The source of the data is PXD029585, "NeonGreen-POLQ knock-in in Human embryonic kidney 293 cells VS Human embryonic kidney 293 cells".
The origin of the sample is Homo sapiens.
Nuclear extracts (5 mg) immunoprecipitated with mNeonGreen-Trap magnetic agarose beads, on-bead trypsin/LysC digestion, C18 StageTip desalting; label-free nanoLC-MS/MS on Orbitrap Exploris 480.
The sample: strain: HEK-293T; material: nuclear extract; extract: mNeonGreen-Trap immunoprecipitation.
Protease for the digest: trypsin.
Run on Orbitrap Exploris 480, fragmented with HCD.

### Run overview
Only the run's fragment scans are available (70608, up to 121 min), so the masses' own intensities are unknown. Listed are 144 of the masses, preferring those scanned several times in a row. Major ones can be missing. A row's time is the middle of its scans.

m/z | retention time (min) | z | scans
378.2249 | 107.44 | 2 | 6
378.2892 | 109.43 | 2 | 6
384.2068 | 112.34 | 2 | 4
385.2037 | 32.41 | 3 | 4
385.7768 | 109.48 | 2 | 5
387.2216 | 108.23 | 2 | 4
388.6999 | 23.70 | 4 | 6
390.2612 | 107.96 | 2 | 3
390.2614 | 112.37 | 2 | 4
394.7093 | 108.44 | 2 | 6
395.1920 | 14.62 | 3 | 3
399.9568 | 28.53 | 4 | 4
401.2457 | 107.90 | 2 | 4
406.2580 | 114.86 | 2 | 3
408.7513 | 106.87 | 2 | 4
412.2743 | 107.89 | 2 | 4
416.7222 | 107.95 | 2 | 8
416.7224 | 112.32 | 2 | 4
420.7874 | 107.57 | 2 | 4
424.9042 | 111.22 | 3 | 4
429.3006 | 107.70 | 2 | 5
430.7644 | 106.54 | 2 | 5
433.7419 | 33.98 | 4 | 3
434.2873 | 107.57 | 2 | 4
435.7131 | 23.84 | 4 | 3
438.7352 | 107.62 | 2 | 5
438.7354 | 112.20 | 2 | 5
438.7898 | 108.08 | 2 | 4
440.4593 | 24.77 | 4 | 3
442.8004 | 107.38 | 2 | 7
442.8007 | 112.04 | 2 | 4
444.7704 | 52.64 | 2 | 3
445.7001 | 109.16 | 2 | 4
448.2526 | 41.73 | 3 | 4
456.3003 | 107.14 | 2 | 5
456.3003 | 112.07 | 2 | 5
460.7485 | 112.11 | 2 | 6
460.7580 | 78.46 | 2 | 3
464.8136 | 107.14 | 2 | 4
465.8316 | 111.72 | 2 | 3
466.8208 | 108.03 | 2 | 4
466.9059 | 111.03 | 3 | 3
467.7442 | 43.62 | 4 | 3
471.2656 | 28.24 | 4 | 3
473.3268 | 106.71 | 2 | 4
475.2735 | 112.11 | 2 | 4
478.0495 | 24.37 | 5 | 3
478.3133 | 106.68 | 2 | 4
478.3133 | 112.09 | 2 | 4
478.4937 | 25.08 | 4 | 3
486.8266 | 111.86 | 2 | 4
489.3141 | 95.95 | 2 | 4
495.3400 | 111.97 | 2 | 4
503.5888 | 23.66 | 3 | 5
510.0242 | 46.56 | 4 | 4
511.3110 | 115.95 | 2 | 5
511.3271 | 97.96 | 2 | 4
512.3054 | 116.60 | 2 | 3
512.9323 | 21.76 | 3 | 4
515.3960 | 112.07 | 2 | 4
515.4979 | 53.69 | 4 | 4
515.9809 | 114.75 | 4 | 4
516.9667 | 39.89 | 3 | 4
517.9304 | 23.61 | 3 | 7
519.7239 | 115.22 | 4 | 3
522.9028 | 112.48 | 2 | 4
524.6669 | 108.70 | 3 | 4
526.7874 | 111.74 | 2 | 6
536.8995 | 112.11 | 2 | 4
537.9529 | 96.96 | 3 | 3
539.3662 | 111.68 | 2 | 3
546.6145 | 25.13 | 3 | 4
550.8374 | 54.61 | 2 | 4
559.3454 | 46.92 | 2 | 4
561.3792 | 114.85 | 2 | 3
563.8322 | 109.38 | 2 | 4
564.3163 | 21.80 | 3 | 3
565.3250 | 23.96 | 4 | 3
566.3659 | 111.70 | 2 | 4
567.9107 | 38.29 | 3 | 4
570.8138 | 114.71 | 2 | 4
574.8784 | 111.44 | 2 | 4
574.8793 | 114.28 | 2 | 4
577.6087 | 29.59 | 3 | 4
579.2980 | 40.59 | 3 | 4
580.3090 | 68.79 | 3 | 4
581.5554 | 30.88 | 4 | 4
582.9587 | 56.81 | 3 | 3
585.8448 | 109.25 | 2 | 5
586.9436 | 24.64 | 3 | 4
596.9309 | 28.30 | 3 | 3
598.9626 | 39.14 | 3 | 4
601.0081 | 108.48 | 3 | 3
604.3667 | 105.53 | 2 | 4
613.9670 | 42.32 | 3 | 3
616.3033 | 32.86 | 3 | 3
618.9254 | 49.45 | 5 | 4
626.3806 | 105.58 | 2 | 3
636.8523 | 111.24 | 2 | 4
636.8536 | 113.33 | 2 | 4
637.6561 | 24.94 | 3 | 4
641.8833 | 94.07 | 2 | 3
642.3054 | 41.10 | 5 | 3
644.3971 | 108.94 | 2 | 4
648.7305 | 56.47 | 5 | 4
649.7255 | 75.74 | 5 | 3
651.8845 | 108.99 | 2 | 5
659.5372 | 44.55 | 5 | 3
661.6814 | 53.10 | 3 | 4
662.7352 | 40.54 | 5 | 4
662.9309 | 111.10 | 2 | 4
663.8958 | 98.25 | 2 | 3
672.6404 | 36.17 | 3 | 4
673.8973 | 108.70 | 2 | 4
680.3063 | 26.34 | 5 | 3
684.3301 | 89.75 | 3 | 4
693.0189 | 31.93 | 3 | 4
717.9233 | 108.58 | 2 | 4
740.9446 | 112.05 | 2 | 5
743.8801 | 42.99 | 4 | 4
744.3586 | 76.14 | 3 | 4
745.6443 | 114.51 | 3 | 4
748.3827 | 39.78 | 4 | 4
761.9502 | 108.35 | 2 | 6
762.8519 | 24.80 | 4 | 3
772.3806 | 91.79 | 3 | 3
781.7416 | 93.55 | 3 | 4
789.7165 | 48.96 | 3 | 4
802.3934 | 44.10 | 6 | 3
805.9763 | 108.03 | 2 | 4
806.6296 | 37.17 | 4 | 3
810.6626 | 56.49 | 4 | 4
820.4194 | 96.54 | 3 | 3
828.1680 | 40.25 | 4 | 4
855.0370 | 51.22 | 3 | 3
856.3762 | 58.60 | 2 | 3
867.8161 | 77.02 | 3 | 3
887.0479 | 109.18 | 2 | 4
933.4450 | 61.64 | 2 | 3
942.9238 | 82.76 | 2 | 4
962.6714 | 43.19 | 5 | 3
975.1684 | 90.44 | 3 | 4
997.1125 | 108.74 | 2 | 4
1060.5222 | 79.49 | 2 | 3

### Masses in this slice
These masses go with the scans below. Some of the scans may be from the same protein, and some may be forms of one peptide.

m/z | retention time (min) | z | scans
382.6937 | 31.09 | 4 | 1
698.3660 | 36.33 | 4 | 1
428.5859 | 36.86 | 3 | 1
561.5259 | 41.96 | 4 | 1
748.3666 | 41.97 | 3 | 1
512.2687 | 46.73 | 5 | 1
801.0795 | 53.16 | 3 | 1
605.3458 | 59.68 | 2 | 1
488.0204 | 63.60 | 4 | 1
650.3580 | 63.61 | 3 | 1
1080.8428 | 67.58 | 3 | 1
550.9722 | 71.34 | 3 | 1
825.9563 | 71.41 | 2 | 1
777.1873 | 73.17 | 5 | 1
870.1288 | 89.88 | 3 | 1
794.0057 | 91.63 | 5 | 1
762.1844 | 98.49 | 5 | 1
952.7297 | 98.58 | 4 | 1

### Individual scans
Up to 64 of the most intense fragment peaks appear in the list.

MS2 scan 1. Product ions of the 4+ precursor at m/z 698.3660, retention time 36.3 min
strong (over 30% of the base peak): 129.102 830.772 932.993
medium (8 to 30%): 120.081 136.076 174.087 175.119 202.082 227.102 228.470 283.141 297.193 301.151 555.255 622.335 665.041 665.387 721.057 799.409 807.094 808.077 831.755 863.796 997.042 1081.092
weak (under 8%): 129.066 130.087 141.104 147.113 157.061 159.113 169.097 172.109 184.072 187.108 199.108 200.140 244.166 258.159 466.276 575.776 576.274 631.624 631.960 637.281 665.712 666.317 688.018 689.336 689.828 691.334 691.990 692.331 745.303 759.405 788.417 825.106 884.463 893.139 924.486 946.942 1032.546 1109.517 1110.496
Fragment assignments: 175.119 y1 +R; 799.409 y15++; 884.463 y17++ +GL; 932.993 y18++ +P; 622.335 y18+++; 997.042 y19++ +K; 1032.546 y20++ +A; 1081.092 y21++ +P; 721.057 y21+++; 807.094 y24+++ +GSN; 830.772 y25+++ +A; 863.796 y26+++ +V; 202.082 b2 +NS; 301.151 b3 +V; 924.486 y18-NH3++; 184.072 b2-H2O; 283.141 b3-H2O; 174.087 a2; 129.066 int. AG; 141.104 int. PA-CO; 159.113 int. SV-CO; 169.097 int. PA; 187.108 int. SV; 200.140 int. AK; 297.193 int. PAK; 136.076 Y immonium
Peptide call: NSVAGSNPAKPGLGSPGRYSPVHGSQLR
How sure: 0.90
Source protein: Ankyrin repeat and LEM domain-containing protein 2 (ANKLE2, Q86XL3)

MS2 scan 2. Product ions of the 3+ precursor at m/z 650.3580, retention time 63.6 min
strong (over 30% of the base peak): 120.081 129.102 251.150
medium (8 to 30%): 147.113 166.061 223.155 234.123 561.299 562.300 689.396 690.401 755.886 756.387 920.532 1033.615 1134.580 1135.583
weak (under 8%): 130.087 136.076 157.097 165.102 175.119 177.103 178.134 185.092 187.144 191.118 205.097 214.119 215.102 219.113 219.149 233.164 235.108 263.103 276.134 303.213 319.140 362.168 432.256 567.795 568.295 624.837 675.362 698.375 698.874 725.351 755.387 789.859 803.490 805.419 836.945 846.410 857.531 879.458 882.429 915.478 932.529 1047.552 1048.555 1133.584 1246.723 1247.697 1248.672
Fragment assignments: 147.113 y1 +K; 920.532 y8; 1033.615 y9 +L; 1246.723 y11 +NV; 205.097 b2 +FG; 319.140 b3 +N; 129.102 y1-H2O; 130.087 y1-NH3; 177.103 a2; 120.081 F immonium
Peptide call: FGNADVVNVLSSHHLIVK
How sure: 0.90
Source protein: Ankyrin repeat and LEM domain-containing protein 2 (ANKLE2, Q86XL3)

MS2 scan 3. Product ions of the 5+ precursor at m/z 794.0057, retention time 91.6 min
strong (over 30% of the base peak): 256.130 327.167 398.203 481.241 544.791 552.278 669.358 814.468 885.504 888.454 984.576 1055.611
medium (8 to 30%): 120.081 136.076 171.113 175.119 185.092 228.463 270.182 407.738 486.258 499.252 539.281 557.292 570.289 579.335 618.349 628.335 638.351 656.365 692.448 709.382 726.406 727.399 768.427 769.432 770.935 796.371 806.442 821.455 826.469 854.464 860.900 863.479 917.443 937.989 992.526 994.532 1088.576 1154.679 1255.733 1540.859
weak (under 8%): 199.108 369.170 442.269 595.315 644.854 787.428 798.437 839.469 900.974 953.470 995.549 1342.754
Fragment assignments: 175.119 y1 +R; 579.335 y5; 726.406 y6 +F; 854.464 y7 +Q; 1088.576 y9 +PH; 544.791 y9++; 796.371 y14++; 860.900 y15++ +E; 917.443 y16++ +L; 863.479 b7; 992.526 b8 +E; 888.454 b15++; 937.989 b16++ +V; 994.532 b17++ +L; 120.081 F immonium
Peptide call: RLFLFGEEPSKLDQDVLAALECADVDPHQFPAVHR selected as M+3
How sure: 0.90
Source protein: Ankyrin repeat and LEM domain-containing protein 2 (ANKLE2, Q86XL3)

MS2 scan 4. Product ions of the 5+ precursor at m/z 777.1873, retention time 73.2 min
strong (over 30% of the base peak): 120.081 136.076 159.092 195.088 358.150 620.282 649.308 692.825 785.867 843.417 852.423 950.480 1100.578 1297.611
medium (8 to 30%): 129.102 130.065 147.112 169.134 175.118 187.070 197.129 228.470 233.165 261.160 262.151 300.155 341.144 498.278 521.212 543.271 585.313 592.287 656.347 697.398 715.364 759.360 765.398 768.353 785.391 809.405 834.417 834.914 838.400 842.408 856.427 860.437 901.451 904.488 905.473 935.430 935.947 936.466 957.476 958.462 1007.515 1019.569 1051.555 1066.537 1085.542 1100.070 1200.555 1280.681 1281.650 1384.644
Fragment assignments: 175.118 y1 +R; 262.151 y2 +S; 498.278 y4 +HV; 585.313 y5 +S; 656.347 y6 +A; 785.391 y7 +E; 856.427 y8 +A; 957.476 y9 +T; 1085.542 y10 +Q; 543.271 y10++; 1200.555 y11 +D; 1297.611 y12 +P; 649.308 y12++; 1384.644 y13 +S; 692.825 y13++; 785.867 y14++ +W; 842.408 y15++ +L; 935.430 y17++ +GE; 195.088 b2 +GH; 358.150 b3 +Y; 521.212 b4 +Y; 620.282 b5 +V; 765.398 b13++; 852.423 b15++ +SS; 950.480 b17++ +PV; 1100.070 b20++ +IGE; 768.353 y7-NH3; 843.417 b15-H2O++; 592.287 a5; 169.134 int. VP-CO; 187.070 int. GE; 197.129 int. VP; 300.155 int. IGE; 341.144 int. PDQ; 136.076 Y immonium; 159.092 W immonium; 1100.578 b20++ M+1
Peptide call: GHYYVPLLRAEETSSPVIGELWSPDQTAEASHVSR
How sure: 0.99
Source protein: Ankyrin repeat and LEM domain-containing protein 2 (ANKLE2, Q86XL3)

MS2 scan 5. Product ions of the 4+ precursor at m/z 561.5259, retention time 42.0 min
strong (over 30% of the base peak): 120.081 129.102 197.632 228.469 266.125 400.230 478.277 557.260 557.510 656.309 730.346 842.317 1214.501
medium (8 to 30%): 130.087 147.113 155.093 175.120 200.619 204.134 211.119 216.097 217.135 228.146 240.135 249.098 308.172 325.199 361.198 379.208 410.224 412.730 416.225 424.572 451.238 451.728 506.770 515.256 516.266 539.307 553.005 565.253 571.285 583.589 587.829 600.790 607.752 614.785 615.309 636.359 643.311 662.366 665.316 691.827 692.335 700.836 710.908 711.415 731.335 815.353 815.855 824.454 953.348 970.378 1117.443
Fragment assignments: 175.120 y1 +R; 400.230 y3 +PQ; 200.619 y3++; 515.256 y4 +D; 643.311 y5 +Q; 730.346 y6 +S; 565.253 b10++; 614.785 b11++ +V; 665.316 b12++ +T; 700.836 b13++ +A; 656.309 b12-H2O++; 691.827 b13-H2O++; 557.260 precursor-NH3++++; 120.081 F immonium; 557.510 precursor-NH3++++ M+1
Peptide call: LSSFYHHEAGVTALSQDPQR
How sure: 0.90
Source protein: Ankyrin repeat and LEM domain-containing protein 2 (ANKLE2, Q86XL3)

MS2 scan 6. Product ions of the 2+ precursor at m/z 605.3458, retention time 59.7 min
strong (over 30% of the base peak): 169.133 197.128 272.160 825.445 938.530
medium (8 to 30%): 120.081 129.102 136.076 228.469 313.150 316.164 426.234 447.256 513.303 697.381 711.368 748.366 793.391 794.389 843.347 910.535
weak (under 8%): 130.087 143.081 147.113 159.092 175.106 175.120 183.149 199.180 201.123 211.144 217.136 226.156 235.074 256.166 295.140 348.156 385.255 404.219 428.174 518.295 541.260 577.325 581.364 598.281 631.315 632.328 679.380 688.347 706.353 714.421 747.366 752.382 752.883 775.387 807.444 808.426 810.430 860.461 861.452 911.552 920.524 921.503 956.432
Fragment assignments: 175.106 y2 +VG; 272.160 y3 +P; 513.303 b5; 697.381 b7 +PS; 825.445 b8 +Q; 938.530 b9 +L; 518.295 b10++ +P; 211.144 b2-NH3; 679.380 b7-H2O; 808.426 b8-NH3; 404.219 b8-H2O++; 920.524 b9-H2O; 921.503 b9-NH3; 910.535 a9; 295.140 int. PSQ-H2O; 313.150 int. PSQ; 426.234 int. PSQL; 428.174 int. DPSQ
Peptide call: KVGLDPSQLPVG
How sure: 0.85
Other possibilities: none of these (0.15)
Source protein: Methylthioribulose-1-phosphate dehydratase (APIP, Q96GX9)

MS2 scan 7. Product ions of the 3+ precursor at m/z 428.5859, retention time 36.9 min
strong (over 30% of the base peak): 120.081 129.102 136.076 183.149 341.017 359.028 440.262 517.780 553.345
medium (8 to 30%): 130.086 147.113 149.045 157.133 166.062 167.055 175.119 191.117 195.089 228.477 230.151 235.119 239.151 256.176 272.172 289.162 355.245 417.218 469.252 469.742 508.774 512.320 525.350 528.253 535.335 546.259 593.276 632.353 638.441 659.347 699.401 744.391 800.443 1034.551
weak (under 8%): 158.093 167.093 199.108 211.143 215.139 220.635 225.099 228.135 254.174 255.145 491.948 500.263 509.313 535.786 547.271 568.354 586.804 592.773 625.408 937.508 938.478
Fragment assignments: 175.119 y1 +R; 289.162 y3 +GG; 417.218 y4 +Q; 546.259 y5 +E; 659.347 y6 +L; 512.320 b5; 625.408 b6 +L; 158.093 y1-NH3; 528.253 y5-H2O
Peptide call: KLAQALLEQGGR
How sure: 0.90
Source protein: Ankyrin repeat and LEM domain-containing protein 2 (ANKLE2, Q86XL3)
Further peaks fit a co-eluting peptide: VRVPTIPITKPHTMKPAPR/5 at m/z 428.66, with 256.176 b2; 272.172 y2; 355.245 b3; 440.262 y4; 553.345 b5; 568.354 y5; 699.401 y6; 800.443 y7; 937.508 y8; 1034.551 y9

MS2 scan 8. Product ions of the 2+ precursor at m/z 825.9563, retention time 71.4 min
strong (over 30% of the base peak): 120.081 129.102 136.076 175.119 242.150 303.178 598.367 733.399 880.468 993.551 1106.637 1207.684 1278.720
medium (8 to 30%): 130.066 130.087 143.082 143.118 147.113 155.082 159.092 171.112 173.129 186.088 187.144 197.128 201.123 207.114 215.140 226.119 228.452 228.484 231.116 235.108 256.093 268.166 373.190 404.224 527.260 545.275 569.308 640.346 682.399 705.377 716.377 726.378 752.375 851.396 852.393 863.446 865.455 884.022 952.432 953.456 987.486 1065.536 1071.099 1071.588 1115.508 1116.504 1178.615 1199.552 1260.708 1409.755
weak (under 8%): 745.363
Fragment assignments: 147.113 y1 +K; 733.399 y6; 880.468 y7 +F; 993.551 y8 +L; 1106.637 y9 +L; 1207.684 y10 +T; 1278.720 y11 +A; 1409.755 y12 +M; 143.082 b2 +AA; 242.150 b3 +V; 373.190 b4 +M; 545.275 b6 +AT; 129.102 y1-H2O; 130.087 y1-NH3; 716.377 y6-NH3; 863.446 y7-NH3; 1260.708 y11-H2O; 527.260 b6-H2O; 640.346 b7-H2O; 143.118 int. AV-CO; 155.082 int. PG; 171.112 int. AV; 187.144 int. TL-CO; 197.128 int. TL-H2O; 215.140 int. TL; 231.116 int. VM; 120.081 F immonium
Peptide call: AAVMATLLFPGREFK
How sure: 0.99
Source protein: Methylthioribulose-1-phosphate dehydratase (APIP, Q96GX9)

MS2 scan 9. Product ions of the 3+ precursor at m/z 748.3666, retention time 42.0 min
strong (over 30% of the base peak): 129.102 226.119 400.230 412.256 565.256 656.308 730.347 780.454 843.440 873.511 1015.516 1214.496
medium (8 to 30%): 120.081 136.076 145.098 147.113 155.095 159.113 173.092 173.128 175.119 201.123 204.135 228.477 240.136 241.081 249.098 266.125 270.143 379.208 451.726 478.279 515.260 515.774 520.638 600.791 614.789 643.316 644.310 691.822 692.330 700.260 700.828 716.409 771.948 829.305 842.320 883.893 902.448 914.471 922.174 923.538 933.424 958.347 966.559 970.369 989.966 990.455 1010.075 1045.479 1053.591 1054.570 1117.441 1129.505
The same neutral mass as scan 5, at another charge and at about the same time. Recurring here: that scan's b10++, b11++, b13++, y1, y3, y4, y5 and y6.
Fragment assignments: 175.119 y1 +R; 400.230 y3 +PQ; 515.260 y4 +D; 643.316 y5 +Q; 730.347 y6 +S; 843.440 y7 +L; 914.471 y8 +A; 1015.516 y9 +T; 201.123 b2 +LS; 1129.505 b10; 565.256 b10++; 614.789 b11++ +V; 700.828 b13++ +TA; 270.143 b3-H2O; 656.308 b12-H2O++; 691.822 b13-H2O++; 173.128 a2; 120.081 F immonium; 136.076 Y immonium; 692.330 b13-H2O++ M+1
Peptide call: LSSFYHHEAGVTALSQDPQR
How sure: 0.99
Source protein: Ankyrin repeat and LEM domain-containing protein 2 (ANKLE2, Q86XL3)

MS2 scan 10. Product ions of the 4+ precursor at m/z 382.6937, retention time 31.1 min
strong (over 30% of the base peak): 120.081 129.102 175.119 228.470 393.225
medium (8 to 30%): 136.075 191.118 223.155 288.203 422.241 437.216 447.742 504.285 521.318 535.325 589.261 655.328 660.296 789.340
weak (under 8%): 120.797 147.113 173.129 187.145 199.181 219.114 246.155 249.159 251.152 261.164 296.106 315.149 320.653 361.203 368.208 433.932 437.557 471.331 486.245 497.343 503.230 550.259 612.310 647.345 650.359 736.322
Fragment assignments: 175.119 y1 +R; 246.155 y2 +A; 393.225 y3 +F; 521.318 y4 +K; 261.164 y4++; 650.359 y5 +E; 361.203 y6++ +A; 655.328 y11++; 437.216 y11+++; 486.245 y12+++ +F; 219.114 b2 +AF; 504.285 y4-NH3; 191.118 a2; 120.081 F immonium
Peptide call: AFSTREDAEKFAR
How sure: 0.99
Source protein: Ankyrin repeat and LEM domain-containing protein 2 (ANKLE2, Q86XL3)

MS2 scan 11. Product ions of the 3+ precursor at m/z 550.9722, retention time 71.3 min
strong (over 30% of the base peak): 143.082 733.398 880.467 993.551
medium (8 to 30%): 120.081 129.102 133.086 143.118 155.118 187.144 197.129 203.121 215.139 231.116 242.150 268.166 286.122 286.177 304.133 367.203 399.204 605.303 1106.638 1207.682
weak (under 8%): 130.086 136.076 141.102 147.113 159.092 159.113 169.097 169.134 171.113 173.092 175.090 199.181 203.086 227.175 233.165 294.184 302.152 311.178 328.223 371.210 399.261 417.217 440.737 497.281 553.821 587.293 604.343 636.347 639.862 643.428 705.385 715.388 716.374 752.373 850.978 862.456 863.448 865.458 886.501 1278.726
Same neutral mass as scan 8, at another charge and at about the same time. Shared peaks include that scan's b3, y1, y6, y7, y8, y9, y10 and y11.
Fragment assignments: 147.113 y1 +K; 294.184 y2 +F; 636.347 y5 +GRE; 733.398 y6 +P; 367.203 y6++; 880.467 y7 +F; 440.737 y7++; 993.551 y8 +L; 497.281 y8++; 1106.638 y9 +L; 553.821 y9++; 1207.682 y10 +T; 604.343 y10++; 1278.726 y11 +A; 639.862 y11++; 705.385 y12++ +M; 143.082 b2 +AA; 242.150 b3 +V; 129.102 y1-H2O; 130.086 y1-NH3; 715.388 y6-H2O; 716.374 y6-NH3; 862.456 y7-H2O; 863.448 y7-NH3; 143.118 int. AV-CO; 171.113 int. AV; 173.092 int. AT; 175.090 int. MA-CO; 187.144 int. TL-CO; 197.129 int. TL-H2O; 199.181 int. LL-CO; 203.086 int. MA; 203.121 int. VM-CO; 215.139 int. TL; 227.175 int. LL; 231.116 int. VM; 268.166 int. ATL-H2O; 286.122 int. MAT-H2O; 286.177 int. ATL; 302.152 int. AVM; 304.133 int. MAT; 328.223 int. TLL; 399.261 int. ATLL; 417.217 int. MATL; 587.293 int. PGREF; 120.081 F immonium
Peptide call: AAVMATLLFPGREFK
How sure: 0.99
Source protein: Methylthioribulose-1-phosphate dehydratase (APIP, Q96GX9)

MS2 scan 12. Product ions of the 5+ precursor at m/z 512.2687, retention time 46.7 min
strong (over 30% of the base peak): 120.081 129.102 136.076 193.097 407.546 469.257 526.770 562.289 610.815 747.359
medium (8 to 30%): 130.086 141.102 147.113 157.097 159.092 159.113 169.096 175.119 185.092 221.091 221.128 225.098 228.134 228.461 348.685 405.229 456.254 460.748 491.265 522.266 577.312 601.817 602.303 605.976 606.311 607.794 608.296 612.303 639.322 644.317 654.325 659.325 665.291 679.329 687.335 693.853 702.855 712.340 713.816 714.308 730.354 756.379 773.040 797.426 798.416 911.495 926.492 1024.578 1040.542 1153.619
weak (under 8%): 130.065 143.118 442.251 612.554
Fragment assignments: 175.119 y1 +R; 348.685 y6++; 405.229 y7++ +L; 469.257 y8++ +Q; 526.770 y9++ +D; 562.289 y10++ +A; 610.815 y11++ +P; 407.546 y11+++; 654.325 y12++ +S; 702.855 y13++ +P; 228.134 b2 +IN; 798.416 b7; 911.495 b8 +L; 456.254 b8++; 1024.578 b9 +L; 1153.619 b10 +E; 577.312 b10++; 460.748 y8-NH3++; 602.303 y11-NH3++; 693.853 y13-H2O++; 141.102 int. PA-CO; 157.097 int. PS-CO; 169.096 int. PA; 185.092 int. PS
Peptide call: INAVERDLLEPSPADQLGNGHRR
How sure: 0.99
Source protein: Ankyrin repeat and LEM domain-containing protein 2 (ANKLE2, Q86XL3)

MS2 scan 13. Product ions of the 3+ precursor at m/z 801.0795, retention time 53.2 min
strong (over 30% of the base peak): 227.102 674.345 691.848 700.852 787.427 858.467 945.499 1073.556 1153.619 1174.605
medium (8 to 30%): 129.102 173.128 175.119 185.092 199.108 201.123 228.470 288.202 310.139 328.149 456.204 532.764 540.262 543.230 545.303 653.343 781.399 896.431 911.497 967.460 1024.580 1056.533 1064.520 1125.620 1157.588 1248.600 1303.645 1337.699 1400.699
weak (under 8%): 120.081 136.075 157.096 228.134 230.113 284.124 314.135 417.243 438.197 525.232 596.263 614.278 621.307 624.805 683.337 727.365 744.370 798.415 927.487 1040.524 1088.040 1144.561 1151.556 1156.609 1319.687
Relative to scan 12, this peptide measures about 156.09 Da lighter. Recurring here: scan 12's b2, b7, b8, b9, b10 and y1. Shifted by that mass, divided by the ion's charge: scan 12's y11++ to 532.764 (y10++ here), y13++ to 624.805 (y12++ here).
Fragment assignments: 175.119 y1 +R; 540.262 y5; 653.343 y6 +L; 781.399 y7 +Q; 896.431 y8 +D; 967.460 y9 +A; 1064.520 y10 +P; 532.764 y10++; 1151.556 y11 +S; 1248.600 y12 +P; 624.805 y12++; 1144.561 y21++; 228.134 b2 +IN; 798.415 b7; 911.497 b8 +L; 1024.580 b9 +L; 1153.619 b10 +E; 1337.699 b12 +PS; 1319.687 b12-H2O; 1125.620 a10; 284.124 int. PAD; 314.135 int. EPS; 596.263 int. PSPADQ
Peptide call: INAVERDLLEPSPADQLGNGHR
How sure: 0.99
Source protein: Ankyrin repeat and LEM domain-containing protein 2 (ANKLE2, Q86XL3)

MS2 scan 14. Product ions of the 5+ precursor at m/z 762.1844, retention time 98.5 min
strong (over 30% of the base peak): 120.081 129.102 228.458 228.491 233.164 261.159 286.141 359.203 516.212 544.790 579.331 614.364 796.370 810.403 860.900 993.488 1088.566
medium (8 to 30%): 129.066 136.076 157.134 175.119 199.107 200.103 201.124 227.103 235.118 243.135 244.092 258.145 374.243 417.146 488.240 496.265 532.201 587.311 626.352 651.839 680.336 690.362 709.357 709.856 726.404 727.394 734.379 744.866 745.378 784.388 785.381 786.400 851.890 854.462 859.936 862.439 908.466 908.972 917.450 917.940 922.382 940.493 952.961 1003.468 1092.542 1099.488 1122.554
Fragment assignments: 175.119 y1 +R; 579.331 y5; 726.404 y6 +F; 854.462 y7 +Q; 496.265 y8++ +H; 1088.566 y9 +P; 544.790 y9++; 651.839 y11++ +VD; 709.357 y12++ +D; 744.866 y13++ +A; 796.370 y14++ +C; 860.900 y15++ +E; 917.450 y16++ +L; 952.961 y17++ +A; 261.159 b2 +LF; 374.243 b3 +L; 810.403 b14++; 859.936 b15++ +V; 851.890 y15-H2O++; 680.336 b12-NH3++; 233.164 a2; 199.107 int. EP-CO; 227.103 int. EP; 235.118 int. PH; 243.135 int. LE; 244.092 int. DQ; 286.141 int. ADV; 120.081 F immonium; 709.856 y12++ M+1
Peptide call: LFLFGEEPSKLDQDVLAALECADVDPHQFPAVHR
How sure: 0.99
Source protein: Ankyrin repeat and LEM domain-containing protein 2 (ANKLE2, Q86XL3)

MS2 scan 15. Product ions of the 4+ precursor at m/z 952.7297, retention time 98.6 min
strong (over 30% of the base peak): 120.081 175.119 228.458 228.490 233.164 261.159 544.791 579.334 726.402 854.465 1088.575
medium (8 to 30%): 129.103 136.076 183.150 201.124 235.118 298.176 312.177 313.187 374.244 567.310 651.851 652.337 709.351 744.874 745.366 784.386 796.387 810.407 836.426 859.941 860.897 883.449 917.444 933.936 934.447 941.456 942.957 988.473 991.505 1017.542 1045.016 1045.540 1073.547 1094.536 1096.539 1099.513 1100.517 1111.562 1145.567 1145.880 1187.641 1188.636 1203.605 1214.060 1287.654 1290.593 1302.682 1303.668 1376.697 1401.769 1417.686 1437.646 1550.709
Fragment assignments: 175.119 y1 +R; 312.177 y2 +H; 579.334 y5 +PAV; 726.402 y6 +F; 854.465 y7 +Q; 991.505 y8 +H; 1088.575 y9 +P; 544.791 y9++; 1203.605 y10 +D; 1302.682 y11 +V; 651.851 y11++; 1417.686 y12 +D; 709.351 y12++; 744.874 y13++ +A; 796.387 y14++ +C; 860.897 y15++ +E; 917.444 y16++ +L; 988.473 y18++ +AA; 1045.016 y19++ +L; 1094.536 y20++ +V; 261.159 b2 +LF; 374.244 b3 +L; 836.426 b7; 1376.697 b12; 810.407 b14++ +QD; 859.941 b15++ +V; 233.164 a2; 235.118 int. PH; 313.187 int. PSK; 120.081 F immonium
Peptide call: LFLFGEEPSKLDQDVLAALECADVDPHQFPAVHR selected as M+1
How sure: 0.99
Source protein: Ankyrin repeat and LEM domain-containing protein 2 (ANKLE2, Q86XL3)

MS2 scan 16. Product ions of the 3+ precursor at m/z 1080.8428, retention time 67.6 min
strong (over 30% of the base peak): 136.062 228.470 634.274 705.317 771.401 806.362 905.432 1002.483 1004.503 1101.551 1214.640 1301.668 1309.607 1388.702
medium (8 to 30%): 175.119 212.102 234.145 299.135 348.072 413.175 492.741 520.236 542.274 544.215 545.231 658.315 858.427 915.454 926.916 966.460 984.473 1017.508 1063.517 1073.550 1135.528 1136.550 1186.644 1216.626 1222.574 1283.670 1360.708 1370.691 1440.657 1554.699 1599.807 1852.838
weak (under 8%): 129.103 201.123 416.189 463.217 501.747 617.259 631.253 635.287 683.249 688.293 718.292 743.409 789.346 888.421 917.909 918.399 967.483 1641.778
Fragment assignments: 234.145 y2 +SK; 463.217 y4 +ND; 520.236 y5 +G; 634.274 y6 +N; 705.317 y7 +A; 806.362 y8 +T; 905.432 y9 +V; 1004.503 y10 +V; 1222.574 y12 +SM; 1309.607 y13 +S; 1440.657 y14 +M; 1554.699 y15 +N; 1852.838 y18 +PNS; 926.916 y18++; 416.189 b4; 545.231 b5 +E; 658.315 b6 +L; 771.401 b7 +L; 858.427 b8 +S; 915.454 b9 +G; 1002.483 b10 +S; 501.747 b10++; 1101.551 b11 +V; 1214.640 b12 +L; 1301.668 b13 +S; 1388.702 b14 +S; 1599.807 b16 +PN; 966.460 b19++ +SNM; 129.103 y1-H2O; 617.259 y6-NH3; 688.293 y7-NH3; 789.346 y8-NH3; 917.909 y18-H2O++; 918.399 y18-NH3++; 984.473 b10-H2O; 492.741 b10-H2O++; 542.274 b11-H2O++; 1283.670 b13-H2O; 1370.691 b14-H2O; 743.409 a7; 1186.644 a12; 1360.708 a14; 201.123 int. LS; 212.102 int. PN; 299.135 int. SPN; 413.175 int. PNSN; 544.215 int. PNSNM; 631.253 int. PNSNMS
Peptide call: RGSDELLSGSVLSSPNSNMSSMVVTANGNDSK
How sure: 0.99
Source protein: Polypyrimidine tract-binding protein 2 (PTBP2, Q9UKA9)

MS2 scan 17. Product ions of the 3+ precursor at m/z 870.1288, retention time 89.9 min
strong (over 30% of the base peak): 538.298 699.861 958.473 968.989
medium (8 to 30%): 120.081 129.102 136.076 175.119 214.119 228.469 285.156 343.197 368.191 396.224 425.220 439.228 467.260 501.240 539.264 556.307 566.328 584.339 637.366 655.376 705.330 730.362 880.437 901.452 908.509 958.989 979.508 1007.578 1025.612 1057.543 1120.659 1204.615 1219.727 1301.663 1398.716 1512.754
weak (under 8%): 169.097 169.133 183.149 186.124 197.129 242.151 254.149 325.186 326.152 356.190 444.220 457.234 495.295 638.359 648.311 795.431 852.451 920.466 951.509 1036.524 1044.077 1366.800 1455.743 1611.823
Fragment assignments: -
Peptide call: no confident match

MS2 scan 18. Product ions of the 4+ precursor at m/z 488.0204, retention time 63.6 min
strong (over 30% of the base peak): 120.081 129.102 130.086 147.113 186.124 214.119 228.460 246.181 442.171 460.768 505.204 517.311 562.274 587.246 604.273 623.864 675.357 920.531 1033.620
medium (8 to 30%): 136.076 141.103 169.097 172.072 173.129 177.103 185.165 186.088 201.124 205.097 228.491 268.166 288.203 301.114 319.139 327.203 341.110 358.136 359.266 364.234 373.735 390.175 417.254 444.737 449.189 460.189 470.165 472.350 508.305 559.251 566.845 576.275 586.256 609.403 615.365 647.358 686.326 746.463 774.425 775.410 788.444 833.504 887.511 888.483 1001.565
The same neutral mass as scan 2, in a different charge state and at about the same time. Recurring here: scan 2's b2, b3, y1, y8 and y9.
Fragment assignments: 147.113 y1 +K; 246.181 y2 +V; 359.266 y3 +I; 472.350 y4 +L; 609.403 y5 +H; 746.463 y6 +H; 373.735 y6++; 833.504 y7 +S; 417.254 y7++; 920.531 y8 +S; 460.768 y8++; 1033.620 y9 +L; 517.311 y9++; 566.845 y10++ +V; 623.864 y11++ +N; 205.097 b2 +FG; 319.139 b3 +N; 390.175 b4 +A; 505.204 b5 +D; 604.273 b6 +V; 129.102 y1-H2O; 130.086 y1-NH3; 508.305 y9-H2O++; 586.256 b6-H2O; 587.246 b6-NH3; 177.103 a2; 576.275 a6; 172.072 int. GN; 173.129 int. LS-CO; 186.088 int. NA; 186.124 int. VN-CO; 201.124 int. LS; 214.119 int. VN; 301.114 int. NAD; 327.203 int. NVL; 358.136 int. GNAD; 364.234 int. HLI; 449.189 int. SSHH; 120.081 F immonium
Peptide call: FGNADVVNVLSSHHLIVK
How sure: 0.99
Source protein: Ankyrin repeat and LEM domain-containing protein 2 (ANKLE2, Q86XL3)

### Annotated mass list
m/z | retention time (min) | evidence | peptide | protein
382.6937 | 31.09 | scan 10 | AFSTREDAEKFAR | ANKLE2
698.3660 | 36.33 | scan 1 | NSVAGSNPAKPGLGSPGRYSPVHGSQLR | ANKLE2
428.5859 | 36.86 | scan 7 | KLAQALLEQGGR | ANKLE2
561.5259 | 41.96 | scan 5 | LSSFYHHEAGVTALSQDPQR | ANKLE2
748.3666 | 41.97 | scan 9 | LSSFYHHEAGVTALSQDPQR | ANKLE2
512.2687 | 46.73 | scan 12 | INAVERDLLEPSPADQLGNGHRR | ANKLE2
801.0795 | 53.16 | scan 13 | INAVERDLLEPSPADQLGNGHR | ANKLE2
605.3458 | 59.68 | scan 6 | KVGLDPSQLPVG | APIP
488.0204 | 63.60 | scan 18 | FGNADVVNVLSSHHLIVK | ANKLE2
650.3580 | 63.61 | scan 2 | FGNADVVNVLSSHHLIVK | ANKLE2
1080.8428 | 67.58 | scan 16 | RGSDELLSGSVLSSPNSNMSSMVVTANGNDSK | PTBP2
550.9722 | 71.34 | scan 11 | AAVMATLLFPGREFK | APIP
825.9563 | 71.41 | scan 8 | AAVMATLLFPGREFK | APIP
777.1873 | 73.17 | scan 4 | GHYYVPLLRAEETSSPVIGELWSPDQTAEASHVSR | ANKLE2
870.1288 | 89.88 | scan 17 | no label | -
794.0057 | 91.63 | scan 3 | RLFLFGEEPSKLDQDVLAALECADVDPHQFPAVHR selected as M+3 | ANKLE2
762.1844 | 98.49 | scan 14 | LFLFGEEPSKLDQDVLAALECADVDPHQFPAVHR | ANKLE2
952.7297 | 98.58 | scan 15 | LFLFGEEPSKLDQDVLAALECADVDPHQFPAVHR selected as M+1 | ANKLE2

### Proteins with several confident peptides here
- Scans 1, 2, 3, 4, 5, 7, 9, 10, 12, 13, 14, 15 and 18: 10 peptides of Ankyrin repeat and LEM domain-containing protein 2 (ANKLE2, Q86XL3). These scans cover residues 105-136, 239-251, 422-439, 474-508, 767-789, 823-857 and 900-927 of its 938 residues.
- Scans 6, 8 and 11: 2 peptides of Methylthioribulose-1-phosphate dehydratase (APIP, Q96GX9). These scans cover residues 120-134 and 226-237 of its 242 residues.